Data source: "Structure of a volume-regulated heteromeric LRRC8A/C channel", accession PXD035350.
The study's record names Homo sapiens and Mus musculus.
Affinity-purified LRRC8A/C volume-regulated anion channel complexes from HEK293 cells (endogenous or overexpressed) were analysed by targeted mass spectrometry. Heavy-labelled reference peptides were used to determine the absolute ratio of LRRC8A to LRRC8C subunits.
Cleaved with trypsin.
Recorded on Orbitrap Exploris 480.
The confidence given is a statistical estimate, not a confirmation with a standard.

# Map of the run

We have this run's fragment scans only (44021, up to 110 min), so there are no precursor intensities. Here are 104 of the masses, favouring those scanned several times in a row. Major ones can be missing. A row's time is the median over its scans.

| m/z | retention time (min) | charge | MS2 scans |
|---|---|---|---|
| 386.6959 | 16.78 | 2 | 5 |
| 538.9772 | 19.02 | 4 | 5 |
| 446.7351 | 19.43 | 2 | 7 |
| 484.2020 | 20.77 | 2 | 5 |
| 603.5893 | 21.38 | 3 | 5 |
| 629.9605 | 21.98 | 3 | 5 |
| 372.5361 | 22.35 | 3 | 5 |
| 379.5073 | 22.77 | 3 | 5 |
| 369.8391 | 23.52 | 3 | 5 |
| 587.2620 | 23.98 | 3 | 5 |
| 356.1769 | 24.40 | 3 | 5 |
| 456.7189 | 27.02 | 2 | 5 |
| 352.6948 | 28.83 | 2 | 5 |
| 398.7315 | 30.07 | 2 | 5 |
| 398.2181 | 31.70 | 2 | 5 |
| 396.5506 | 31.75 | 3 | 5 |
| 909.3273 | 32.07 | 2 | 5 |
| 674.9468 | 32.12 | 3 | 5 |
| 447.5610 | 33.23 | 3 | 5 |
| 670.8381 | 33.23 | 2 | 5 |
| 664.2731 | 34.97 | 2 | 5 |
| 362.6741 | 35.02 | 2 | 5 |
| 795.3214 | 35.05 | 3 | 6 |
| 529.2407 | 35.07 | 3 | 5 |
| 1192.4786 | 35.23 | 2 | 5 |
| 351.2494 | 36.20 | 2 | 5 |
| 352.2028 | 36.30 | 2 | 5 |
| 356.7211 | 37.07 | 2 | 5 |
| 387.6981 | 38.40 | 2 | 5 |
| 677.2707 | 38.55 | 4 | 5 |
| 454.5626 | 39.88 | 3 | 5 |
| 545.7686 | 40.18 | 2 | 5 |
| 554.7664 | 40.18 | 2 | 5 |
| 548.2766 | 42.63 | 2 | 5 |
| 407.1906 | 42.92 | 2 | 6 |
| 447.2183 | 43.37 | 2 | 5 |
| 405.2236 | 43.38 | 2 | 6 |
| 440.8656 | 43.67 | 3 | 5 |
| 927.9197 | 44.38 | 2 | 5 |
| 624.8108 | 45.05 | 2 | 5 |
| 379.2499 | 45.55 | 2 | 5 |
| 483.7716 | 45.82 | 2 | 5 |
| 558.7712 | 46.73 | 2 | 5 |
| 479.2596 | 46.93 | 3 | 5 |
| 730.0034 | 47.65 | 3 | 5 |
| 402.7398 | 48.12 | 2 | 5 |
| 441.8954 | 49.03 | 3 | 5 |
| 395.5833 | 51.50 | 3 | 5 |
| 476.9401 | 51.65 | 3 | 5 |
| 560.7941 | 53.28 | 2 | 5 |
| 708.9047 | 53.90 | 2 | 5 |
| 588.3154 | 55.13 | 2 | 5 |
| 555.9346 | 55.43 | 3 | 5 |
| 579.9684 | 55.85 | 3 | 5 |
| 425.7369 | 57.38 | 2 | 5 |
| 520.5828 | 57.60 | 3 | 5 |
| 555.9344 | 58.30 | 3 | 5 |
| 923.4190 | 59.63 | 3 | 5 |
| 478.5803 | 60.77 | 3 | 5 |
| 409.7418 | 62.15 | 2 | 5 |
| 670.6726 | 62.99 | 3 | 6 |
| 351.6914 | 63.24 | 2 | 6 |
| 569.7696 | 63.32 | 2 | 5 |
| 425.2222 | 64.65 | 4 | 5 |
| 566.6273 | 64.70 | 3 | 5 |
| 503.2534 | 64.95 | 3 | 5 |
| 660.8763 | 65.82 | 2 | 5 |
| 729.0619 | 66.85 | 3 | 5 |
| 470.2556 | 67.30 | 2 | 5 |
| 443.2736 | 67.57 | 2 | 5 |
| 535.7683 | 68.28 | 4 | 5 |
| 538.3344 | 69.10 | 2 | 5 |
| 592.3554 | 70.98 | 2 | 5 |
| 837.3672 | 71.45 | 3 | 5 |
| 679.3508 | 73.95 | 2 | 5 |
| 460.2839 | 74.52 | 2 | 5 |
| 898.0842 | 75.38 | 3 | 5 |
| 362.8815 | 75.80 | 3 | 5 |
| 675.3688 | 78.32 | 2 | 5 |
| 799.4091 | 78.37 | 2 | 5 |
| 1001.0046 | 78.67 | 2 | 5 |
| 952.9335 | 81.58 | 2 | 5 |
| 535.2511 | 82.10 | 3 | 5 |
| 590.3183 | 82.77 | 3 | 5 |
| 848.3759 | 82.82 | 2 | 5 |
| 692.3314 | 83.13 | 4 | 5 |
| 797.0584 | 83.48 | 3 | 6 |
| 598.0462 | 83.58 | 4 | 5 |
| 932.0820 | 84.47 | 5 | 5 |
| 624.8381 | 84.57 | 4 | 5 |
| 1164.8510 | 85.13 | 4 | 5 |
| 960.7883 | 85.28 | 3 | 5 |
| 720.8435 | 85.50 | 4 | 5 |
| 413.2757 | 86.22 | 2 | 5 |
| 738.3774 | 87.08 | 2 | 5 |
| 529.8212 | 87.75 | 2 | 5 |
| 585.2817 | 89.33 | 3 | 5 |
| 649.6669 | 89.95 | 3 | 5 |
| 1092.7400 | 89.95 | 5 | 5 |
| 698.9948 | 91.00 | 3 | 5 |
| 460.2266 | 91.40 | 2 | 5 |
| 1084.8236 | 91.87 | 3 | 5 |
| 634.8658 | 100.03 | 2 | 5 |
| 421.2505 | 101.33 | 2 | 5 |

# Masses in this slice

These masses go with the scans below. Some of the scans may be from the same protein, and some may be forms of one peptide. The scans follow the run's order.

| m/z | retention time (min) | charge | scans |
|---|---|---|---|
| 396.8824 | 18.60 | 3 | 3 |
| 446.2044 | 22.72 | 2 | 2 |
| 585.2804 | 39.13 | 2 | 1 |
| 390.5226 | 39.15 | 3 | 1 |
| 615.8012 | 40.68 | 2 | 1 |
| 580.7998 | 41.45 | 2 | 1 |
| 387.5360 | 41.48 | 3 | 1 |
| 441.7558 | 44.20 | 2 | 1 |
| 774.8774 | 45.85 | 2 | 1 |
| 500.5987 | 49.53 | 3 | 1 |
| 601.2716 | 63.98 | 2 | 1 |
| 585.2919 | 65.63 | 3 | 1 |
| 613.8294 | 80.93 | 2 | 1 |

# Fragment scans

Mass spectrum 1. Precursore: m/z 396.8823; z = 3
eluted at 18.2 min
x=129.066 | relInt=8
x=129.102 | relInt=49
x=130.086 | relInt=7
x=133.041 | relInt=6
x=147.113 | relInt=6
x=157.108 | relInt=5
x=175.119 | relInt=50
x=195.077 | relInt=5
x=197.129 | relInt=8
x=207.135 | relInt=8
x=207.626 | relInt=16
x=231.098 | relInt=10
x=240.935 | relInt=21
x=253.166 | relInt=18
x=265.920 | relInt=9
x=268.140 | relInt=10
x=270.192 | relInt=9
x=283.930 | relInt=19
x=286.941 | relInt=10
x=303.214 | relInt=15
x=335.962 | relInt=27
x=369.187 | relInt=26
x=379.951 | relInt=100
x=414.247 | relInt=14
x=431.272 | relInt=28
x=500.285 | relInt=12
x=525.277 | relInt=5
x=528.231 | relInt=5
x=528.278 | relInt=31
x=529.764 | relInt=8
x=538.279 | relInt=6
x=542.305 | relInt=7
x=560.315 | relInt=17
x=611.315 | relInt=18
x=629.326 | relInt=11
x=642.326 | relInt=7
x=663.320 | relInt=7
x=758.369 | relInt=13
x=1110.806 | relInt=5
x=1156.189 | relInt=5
Labelled peaks: 175.12: y1 +R | 303.21: y2 +K | 431.27: y3 +Q | 560.32: y4 +E | 538.28: y8++ | 270.19: b2 +LR | 528.28: b4 +EE | 629.33: b5 +T | 758.37: b6 +E | 157.11: y1-H2O | 414.25: y3-NH3 | 207.63: y3-NH3++ | 542.31: y4-H2O | 529.76: y8-NH3++ | 253.17: b2-NH3 | 611.32: b5-H2O | 500.29: a4 | 231.10: internal ET
Proposed peptide: LREETEQKR, probability 99%
From: Kinesin-like protein KIF7 (KIF7, Q2M1P5)

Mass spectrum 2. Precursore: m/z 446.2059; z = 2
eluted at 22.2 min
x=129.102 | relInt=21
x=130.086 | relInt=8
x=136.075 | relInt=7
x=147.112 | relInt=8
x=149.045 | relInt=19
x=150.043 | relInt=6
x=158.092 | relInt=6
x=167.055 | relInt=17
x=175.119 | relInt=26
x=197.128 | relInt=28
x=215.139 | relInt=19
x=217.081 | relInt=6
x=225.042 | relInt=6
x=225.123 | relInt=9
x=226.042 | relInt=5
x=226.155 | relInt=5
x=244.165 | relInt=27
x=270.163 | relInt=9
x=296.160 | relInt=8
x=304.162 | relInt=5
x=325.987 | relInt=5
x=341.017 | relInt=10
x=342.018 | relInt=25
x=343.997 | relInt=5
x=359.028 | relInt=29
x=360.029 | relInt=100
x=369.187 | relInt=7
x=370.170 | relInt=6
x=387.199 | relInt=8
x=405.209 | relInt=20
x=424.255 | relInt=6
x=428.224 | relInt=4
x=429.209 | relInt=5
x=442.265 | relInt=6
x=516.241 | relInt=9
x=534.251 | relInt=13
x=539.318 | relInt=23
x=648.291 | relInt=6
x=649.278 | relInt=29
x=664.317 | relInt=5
Labelled peaks: 175.12: y1 +R | 304.16: y2 +E | 405.21: y3 +T | 534.25: y4 +E | 649.28: y5 +D | 158.09: y1-NH3 | 387.20: y3-H2O | 516.24: y4-H2O | 225.12: b2-H2O | 215.14: a2
Proposed peptide: ELDETER, probability 99%
From: Serine/threonine-protein phosphatase 1 regulatory subunit 10 (PPP1R10, Q96QC0)

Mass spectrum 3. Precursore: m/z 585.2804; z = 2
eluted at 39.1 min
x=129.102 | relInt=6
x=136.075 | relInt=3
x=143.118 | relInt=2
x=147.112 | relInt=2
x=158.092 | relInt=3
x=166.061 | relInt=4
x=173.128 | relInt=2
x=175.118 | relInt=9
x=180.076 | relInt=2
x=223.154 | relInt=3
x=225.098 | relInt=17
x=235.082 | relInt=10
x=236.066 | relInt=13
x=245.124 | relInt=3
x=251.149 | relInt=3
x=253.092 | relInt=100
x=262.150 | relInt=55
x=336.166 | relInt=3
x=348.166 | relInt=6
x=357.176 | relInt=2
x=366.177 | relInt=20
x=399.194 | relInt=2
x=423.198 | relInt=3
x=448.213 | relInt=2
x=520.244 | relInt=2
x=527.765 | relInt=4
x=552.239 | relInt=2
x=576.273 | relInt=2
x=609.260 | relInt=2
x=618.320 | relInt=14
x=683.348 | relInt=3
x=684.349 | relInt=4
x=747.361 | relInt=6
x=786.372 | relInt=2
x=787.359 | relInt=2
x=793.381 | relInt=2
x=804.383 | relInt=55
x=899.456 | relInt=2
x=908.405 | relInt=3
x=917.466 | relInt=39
Labelled peaks: 175.12: y1 +R | 262.15: y2 +S | 448.21: y4 +AD | 618.32: y6 +GL | 747.36: y7 +E | 804.38: y8 +G | 917.47: y9 +L | 527.77: y10++ +H | 253.09: b2 +DH | 366.18: b3 +L | 423.20: b4 +G | 552.24: b5 +E | 609.26: b6 +G | 793.38: b8 +LA | 908.41: b9 +D | 158.09: y1-NH3 | 245.12: y2-NH3 | 786.37: y8-H2O | 787.36: y8-NH3 | 899.46: y9-H2O | 235.08: b2-H2O | 348.17: b3-H2O | 225.10: a2 | 576.27: prec-H2O++ | 223.15: internal HL-CO | 251.15: internal HL | 357.18: internal LGEG
Proposed peptide: DHLGEGLADSR, probability 99%
From: Kinesin-like protein KIF7 (KIF7, Q2M1P5)

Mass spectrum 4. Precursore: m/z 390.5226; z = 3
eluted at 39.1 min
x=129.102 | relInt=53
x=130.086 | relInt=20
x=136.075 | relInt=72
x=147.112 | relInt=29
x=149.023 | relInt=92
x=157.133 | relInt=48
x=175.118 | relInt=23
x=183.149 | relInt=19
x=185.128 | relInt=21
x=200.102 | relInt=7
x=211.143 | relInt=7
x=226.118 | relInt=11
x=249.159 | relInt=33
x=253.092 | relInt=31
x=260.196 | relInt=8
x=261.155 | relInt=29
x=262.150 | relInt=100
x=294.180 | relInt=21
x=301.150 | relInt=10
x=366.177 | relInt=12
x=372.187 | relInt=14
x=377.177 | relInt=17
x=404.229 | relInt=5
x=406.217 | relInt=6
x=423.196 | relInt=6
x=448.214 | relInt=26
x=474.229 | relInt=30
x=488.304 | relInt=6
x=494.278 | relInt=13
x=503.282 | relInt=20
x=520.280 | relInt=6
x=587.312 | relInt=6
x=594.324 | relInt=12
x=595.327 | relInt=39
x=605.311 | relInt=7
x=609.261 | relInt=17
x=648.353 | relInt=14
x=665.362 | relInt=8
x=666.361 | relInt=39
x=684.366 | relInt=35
The same neutral mass as scan 3, at another charge and at about the same time. Recurring here: that scan's b2, b3, b4, b6, y1, y2 and y4.
Labelled peaks: 175.12: y1 +R | 262.15: y2 +S | 377.18: y3 +D | 448.21: y4 +A | 253.09: b2 +DH | 366.18: b3 +L | 423.20: b4 +G | 609.26: b6 +EG | 301.15: y6-NH3++
Proposed peptide: DHLGEGLADSR, probability 99%
From: Kinesin-like protein KIF7 (KIF7, Q2M1P5)

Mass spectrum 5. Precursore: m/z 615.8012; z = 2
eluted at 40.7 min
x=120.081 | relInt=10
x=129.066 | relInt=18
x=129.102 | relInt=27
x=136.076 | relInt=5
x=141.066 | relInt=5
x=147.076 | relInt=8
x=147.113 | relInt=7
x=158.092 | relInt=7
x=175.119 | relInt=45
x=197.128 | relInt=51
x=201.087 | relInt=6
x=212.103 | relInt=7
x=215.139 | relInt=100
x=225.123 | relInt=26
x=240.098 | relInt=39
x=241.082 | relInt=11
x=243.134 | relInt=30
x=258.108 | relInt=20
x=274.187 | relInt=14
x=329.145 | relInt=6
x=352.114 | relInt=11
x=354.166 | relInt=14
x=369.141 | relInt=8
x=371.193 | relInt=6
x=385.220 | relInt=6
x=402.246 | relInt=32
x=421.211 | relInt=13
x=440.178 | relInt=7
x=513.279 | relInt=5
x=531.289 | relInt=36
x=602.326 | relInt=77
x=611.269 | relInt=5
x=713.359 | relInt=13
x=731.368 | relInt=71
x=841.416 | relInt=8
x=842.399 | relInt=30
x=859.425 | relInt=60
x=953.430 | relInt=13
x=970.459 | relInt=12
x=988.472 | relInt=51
Labelled peaks: 175.12: y1 +R | 274.19: y2 +V | 402.25: y3 +Q | 531.29: y4 +E | 602.33: y5 +A | 731.37: y6 +E | 859.43: y7 +Q | 988.47: y8 +E | 243.13: b2 +EL | 158.09: y1-NH3 | 385.22: y3-NH3 | 513.28: y4-H2O | 713.36: y6-H2O | 841.42: y7-H2O | 842.40: y7-NH3 | 421.21: y7-H2O++ | 970.46: y8-H2O | 225.12: b2-H2O | 354.17: b3-H2O | 611.27: b5-H2O | 215.14: a2 | 201.09: internal EA | 240.10: internal EQ-H2O | 258.11: internal EQ | 329.15: internal QEA | 371.19: internal LEQ
Proposed peptide: ELEQEAEQVR, probability 99%
From: Kinesin-like protein KIF7 (KIF7, Q2M1P5)

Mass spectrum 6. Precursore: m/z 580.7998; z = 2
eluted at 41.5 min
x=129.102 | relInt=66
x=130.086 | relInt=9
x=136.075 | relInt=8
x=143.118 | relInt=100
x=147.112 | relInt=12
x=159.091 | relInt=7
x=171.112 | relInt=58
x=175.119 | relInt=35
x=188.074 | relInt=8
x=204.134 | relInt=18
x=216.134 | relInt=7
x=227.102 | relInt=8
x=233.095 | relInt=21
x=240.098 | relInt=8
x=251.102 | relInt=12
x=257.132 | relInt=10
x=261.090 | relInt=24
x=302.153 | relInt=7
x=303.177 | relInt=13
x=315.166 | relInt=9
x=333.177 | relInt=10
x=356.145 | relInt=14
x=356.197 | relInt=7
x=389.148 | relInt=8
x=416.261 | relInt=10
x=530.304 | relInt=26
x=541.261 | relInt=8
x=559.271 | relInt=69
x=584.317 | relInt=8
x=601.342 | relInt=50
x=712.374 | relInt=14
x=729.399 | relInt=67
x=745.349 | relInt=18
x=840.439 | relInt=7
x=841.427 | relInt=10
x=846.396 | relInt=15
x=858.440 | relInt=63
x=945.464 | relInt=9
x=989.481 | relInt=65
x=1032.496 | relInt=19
Labelled peaks: 147.11: y1 +K | 204.13: y2 +G | 333.18: y3 +E | 559.27: y5 +PE | 745.35: y6 +W | 846.40: y7 +T | 945.46: y8 +V | 1032.50: y9 +S | 216.13: b2 +KS | 129.10: y1-H2O | 130.09: y1-NH3 | 315.17: y3-H2O | 541.26: y5-H2O | 584.32: b5-H2O | 356.15: internal PEE | 159.09: Imm-W
Proposed peptide: KSVTWPEEGK, probability 99%
From: Serine/threonine-protein phosphatase 1 regulatory subunit 10 (PPP1R10, Q96QC0)
Further peaks fit a co-eluting peptide: AVMEQANLQR, 2+, precursor 580.30. Ions: 171.11: b2 | 175.12: y1 | 302.15: b3 | 303.18: y2 | 416.26: y3 | 530.30: y4 | 601.34: y5 | 729.40: y6 | 858.44: y7 | 989.48: y8

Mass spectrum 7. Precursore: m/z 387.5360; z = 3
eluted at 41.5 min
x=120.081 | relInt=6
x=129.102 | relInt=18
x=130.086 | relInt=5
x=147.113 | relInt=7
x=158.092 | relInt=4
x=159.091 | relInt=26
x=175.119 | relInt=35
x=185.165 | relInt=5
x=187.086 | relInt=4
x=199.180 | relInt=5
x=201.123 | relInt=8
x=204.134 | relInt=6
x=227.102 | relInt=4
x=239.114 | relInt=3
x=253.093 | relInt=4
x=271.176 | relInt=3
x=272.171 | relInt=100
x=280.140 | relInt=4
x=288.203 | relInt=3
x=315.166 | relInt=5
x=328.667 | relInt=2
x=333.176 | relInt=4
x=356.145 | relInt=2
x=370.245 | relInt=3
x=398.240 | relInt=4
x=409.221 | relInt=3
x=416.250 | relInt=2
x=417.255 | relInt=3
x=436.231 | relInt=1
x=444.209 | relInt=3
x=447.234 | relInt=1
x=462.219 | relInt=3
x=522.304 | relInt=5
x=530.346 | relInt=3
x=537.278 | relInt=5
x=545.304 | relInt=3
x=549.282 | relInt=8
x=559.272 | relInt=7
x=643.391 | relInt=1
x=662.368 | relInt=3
Same neutral mass as scan 6, at another charge and at about the same time. Recurring here: that scan's y1, y2, y3 and y5.
Labelled peaks: 147.11: y1 +K | 204.13: y2 +G | 333.18: y3 +E | 462.22: y4 +E | 559.27: y5 +P | 280.14: y5++ | 416.25: b4 | 129.10: y1-H2O | 130.09: y1-NH3 | 315.17: y3-H2O | 444.21: y4-H2O | 398.24: b4-H2O | 356.15: internal PEE | 159.09: Imm-W
Proposed peptide: KSVTWPEEGK, probability 99%
From: Serine/threonine-protein phosphatase 1 regulatory subunit 10 (PPP1R10, Q96QC0)

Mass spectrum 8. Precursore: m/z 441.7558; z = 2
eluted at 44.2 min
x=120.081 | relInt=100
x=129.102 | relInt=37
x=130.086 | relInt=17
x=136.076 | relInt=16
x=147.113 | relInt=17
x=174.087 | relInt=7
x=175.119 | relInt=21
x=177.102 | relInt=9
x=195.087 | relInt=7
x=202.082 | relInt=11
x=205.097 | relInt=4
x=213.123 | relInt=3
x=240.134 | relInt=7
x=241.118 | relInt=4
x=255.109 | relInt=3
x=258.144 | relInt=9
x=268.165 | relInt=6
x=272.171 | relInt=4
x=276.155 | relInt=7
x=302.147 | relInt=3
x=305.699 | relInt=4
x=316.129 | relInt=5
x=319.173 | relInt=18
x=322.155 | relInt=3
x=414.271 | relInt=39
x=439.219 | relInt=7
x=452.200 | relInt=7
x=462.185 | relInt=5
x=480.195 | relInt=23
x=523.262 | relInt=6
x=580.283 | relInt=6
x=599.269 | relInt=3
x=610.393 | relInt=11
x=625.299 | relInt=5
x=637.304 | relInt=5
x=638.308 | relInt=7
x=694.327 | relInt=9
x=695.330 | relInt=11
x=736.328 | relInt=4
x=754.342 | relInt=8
Labelled peaks: 147.11: y1 +K | 414.27: y4 +PGI | 610.39: y6 +PV | 305.70: y6++ | 202.08: b2 +NS | 129.10: y1-H2O | 130.09: y1-NH3 | 255.11: b3-H2O | 174.09: a2 | 268.17: internal APV
Proposed peptide: NSAPVPGIK, probability 98%
From: Serine/threonine-protein phosphatase 1 regulatory subunit 10 (PPP1R10, Q96QC0)

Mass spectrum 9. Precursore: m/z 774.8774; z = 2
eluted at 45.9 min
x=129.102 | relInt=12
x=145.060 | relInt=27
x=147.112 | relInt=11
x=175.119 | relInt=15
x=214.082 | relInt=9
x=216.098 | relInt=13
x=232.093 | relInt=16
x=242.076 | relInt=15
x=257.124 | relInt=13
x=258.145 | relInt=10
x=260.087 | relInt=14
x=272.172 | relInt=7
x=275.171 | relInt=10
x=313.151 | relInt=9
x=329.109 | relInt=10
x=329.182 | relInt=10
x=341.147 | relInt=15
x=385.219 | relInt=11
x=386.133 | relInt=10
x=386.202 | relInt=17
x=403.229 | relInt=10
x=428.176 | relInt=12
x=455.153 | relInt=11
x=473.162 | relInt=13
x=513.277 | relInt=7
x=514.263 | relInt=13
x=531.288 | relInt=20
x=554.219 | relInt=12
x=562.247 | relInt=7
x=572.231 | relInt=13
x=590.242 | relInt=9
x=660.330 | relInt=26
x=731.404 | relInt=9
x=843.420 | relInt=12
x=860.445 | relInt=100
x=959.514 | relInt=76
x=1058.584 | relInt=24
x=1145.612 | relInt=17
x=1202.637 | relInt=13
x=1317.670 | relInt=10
Labelled peaks: 147.11: y1 +K | 275.17: y2 +Q | 403.23: y3 +Q | 531.29: y4 +Q | 660.33: y5 +E | 860.45: y7 +SL | 959.51: y8 +V | 1058.58: y9 +V | 1145.61: y10 +S | 1202.64: y11 +G | 1317.67: y12 +N[Deamidated] | 145.06: b2 +SG | 232.09: b3 +S | 590.24: b7 | 129.10: y1-H2O | 258.15: y2-NH3 | 385.22: y3-H2O | 386.20: y3-NH3 | 513.28: y4-H2O | 514.26: y4-NH3 | 843.42: y7-NH3 | 214.08: b3-H2O | 329.11: b4-H2O | 386.13: b5-H2O | 473.16: b6-H2O | 572.23: b7-H2O | 562.25: a7 | 242.08: internal GSN[Deamidated]-H2O | 257.12: internal QQ | 260.09: internal GSN[Deamidated]
Proposed peptide: SGSN[Deamidated]GSVVSLEQQQK, probability 99%
From: Kinesin-like protein KIF7 (KIF7, Q2M1P5)

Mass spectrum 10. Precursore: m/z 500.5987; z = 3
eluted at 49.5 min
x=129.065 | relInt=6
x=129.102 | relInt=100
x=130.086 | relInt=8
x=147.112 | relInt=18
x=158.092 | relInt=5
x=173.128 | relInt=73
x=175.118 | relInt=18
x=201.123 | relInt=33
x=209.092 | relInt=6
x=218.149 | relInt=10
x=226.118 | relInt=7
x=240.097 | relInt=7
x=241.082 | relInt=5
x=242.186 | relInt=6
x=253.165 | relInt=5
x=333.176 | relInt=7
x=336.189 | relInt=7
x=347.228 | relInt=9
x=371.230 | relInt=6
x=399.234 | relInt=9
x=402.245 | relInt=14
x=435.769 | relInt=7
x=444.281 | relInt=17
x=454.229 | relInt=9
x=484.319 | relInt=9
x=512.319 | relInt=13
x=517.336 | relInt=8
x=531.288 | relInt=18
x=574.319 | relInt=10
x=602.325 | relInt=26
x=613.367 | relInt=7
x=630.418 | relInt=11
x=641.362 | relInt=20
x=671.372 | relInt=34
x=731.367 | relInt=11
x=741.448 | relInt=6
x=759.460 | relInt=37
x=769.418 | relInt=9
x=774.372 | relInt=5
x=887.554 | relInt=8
Against scan 5, this peptide measures about 269.19 Da heavier. Recurring here: scan 5's y1, y3, y4, y5 and y6. Shifted by that mass: that scan's b2 to 512.32 (b4 here).
Labelled peaks: 175.12: y1 +R | 402.25: y3 +QV | 531.29: y4 +E | 602.33: y5 +A | 731.37: y6 +E | 399.23: b3 +IRE | 512.32: b4 +L | 641.36: b5 +E | 769.42: b6 +Q | 158.09: y1-NH3 | 253.17: b2-NH3 | 613.37: a5
Proposed peptide: IRELEQEAEQVR, probability 99%
From: Kinesin-like protein KIF7 (KIF7, Q2M1P5)
Further peaks fit a co-eluting peptide: IKEIAVTVK, 2+, precursor 500.82. Ions: 147.11: y1 | 242.19: b2 | 347.23: y3 | 371.23: b3 | 517.34: y5 | 630.42: y6 | 759.46: y7 | 887.55: y8

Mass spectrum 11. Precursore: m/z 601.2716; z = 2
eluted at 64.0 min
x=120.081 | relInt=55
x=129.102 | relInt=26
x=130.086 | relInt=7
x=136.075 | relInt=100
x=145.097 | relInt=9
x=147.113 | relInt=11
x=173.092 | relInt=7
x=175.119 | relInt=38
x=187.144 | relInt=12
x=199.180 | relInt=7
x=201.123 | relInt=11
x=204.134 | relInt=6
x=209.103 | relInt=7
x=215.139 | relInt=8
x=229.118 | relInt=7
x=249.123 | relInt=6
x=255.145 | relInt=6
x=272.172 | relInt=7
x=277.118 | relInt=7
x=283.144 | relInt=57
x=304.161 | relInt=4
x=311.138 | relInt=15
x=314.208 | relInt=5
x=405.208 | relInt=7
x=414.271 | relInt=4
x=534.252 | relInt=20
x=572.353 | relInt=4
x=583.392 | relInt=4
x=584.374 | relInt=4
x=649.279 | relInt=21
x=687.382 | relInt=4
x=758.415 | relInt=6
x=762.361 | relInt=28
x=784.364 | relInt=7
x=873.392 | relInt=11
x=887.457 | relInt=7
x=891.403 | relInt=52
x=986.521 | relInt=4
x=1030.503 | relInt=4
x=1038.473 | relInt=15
Relative to scan 2, the neutral mass is about 310.13 Da heavier. The peaks in common include that scan's y1, y2, y3, y4 and y5.
Labelled peaks: 175.12: y1 +R | 304.16: y2 +E | 405.21: y3 +T | 534.25: y4 +E | 649.28: y5 +D | 762.36: y6 +L | 891.40: y7 +E | 1038.47: y8 +F | 311.14: b2 +YF | 873.39: y7-H2O | 283.14: a2 | 201.12: internal LD-CO | 229.12: internal LD | 249.12: internal FE-CO | 277.12: internal FE | 120.08: Imm-F | 136.08: Imm-Y
Proposed peptide: YFELDETER, probability 99%
From: Serine/threonine-protein phosphatase 1 regulatory subunit 10 (PPP1R10, Q96QC0)

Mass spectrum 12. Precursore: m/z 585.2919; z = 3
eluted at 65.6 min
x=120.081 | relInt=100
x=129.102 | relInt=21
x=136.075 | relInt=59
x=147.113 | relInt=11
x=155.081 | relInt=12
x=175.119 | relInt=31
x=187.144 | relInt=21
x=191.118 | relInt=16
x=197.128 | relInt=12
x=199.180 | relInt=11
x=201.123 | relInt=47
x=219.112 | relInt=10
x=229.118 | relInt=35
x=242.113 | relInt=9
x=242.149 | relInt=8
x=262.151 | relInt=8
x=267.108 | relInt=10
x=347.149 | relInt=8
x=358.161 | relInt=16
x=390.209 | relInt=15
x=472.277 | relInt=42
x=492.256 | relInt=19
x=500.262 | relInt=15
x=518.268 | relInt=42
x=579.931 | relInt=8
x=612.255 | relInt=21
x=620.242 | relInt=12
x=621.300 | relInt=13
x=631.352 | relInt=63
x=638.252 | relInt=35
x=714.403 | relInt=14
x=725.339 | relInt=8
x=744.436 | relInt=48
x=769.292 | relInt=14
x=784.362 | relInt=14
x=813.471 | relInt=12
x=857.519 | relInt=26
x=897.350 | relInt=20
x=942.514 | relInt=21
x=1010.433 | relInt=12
Labelled peaks: 175.12: y1 +R | 262.15: y2 +S | 390.21: y3 +Q | 518.27: y4 +Q | 631.35: y5 +L | 744.44: y6 +L | 857.52: y7 +L | 267.11: b2 +EH | 638.25: b5 +EQN | 769.29: b6 +M | 897.35: b7 +Q | 1010.43: b8 +L | 500.26: y4-H2O | 620.24: b5-H2O
Proposed peptide: EHEQNMQLLLQQSR, probability 99%
From: Kinesin-like protein KIF7 (KIF7, Q2M1P5)

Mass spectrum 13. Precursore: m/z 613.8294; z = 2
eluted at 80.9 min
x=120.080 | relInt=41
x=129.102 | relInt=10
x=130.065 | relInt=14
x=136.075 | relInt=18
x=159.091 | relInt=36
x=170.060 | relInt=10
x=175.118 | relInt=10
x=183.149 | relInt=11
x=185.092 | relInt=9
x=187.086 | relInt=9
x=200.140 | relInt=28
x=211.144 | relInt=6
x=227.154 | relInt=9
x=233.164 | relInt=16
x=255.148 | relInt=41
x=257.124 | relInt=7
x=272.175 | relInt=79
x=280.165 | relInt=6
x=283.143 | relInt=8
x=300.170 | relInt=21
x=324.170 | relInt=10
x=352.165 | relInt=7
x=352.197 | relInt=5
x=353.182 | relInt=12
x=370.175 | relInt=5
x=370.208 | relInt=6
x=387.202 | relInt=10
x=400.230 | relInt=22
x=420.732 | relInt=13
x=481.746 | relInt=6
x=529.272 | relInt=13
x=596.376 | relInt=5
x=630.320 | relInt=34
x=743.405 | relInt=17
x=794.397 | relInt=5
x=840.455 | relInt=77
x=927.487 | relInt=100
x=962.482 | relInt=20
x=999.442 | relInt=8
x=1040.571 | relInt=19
Labelled peaks: 175.12: y1 +R | 272.18: y2 +P | 400.23: y4 +GA | 529.27: y5 +E | 630.32: y6 +T | 743.41: y7 +L | 840.46: y8 +P | 420.73: y8++ | 927.49: y9 +S | 1040.57: y10 +L | 300.17: b2 +WL | 387.20: b3 +S | 255.15: y2-NH3 | 183.15: internal PL-CO | 185.09: internal SP | 211.14: internal PL | 159.09: Imm-W
Proposed peptide: WLSPLTEGAPR, probability 99%
From: Kinesin-like protein KIF7 (KIF7, Q2M1P5)

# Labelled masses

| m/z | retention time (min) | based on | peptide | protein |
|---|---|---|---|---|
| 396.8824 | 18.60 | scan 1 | LREETEQKR | KIF7 |
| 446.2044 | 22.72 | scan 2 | ELDETER | PPP1R10 |
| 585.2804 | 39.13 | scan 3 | DHLGEGLADSR | KIF7 |
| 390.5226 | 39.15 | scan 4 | DHLGEGLADSR | KIF7 |
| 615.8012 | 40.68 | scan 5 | ELEQEAEQVR | KIF7 |
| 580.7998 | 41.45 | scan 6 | KSVTWPEEGK | PPP1R10 |
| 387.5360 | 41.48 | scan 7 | KSVTWPEEGK | PPP1R10 |
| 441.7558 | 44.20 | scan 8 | NSAPVPGIK | PPP1R10 |
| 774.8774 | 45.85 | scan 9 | SGSN[Deamidated]GSVVSLEQQQK | KIF7 |
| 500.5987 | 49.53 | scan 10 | IRELEQEAEQVR | KIF7 |
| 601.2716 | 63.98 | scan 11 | YFELDETER | PPP1R10 |
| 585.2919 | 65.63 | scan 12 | EHEQNMQLLLQQSR | KIF7 |
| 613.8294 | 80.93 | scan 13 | WLSPLTEGAPR | KIF7 |

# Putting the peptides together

- Scans 1, 3, 4, 5, 9, 10, 12 and 13: 7 peptides of Kinesin-like protein KIF7 (KIF7, Q2M1P5). These scans cover residues 745-756, 842-850, 893-907, 1159-1183 and 1250-1260 of its 1343 residues.
- Scans 2, 6, 7, 8 and 11: 4 peptides of Serine/threonine-protein phosphatase 1 regulatory subunit 10 (PPP1R10, Q96QC0). These scans cover residues 296-304, 397-406 and 412-420 of its 940 residues.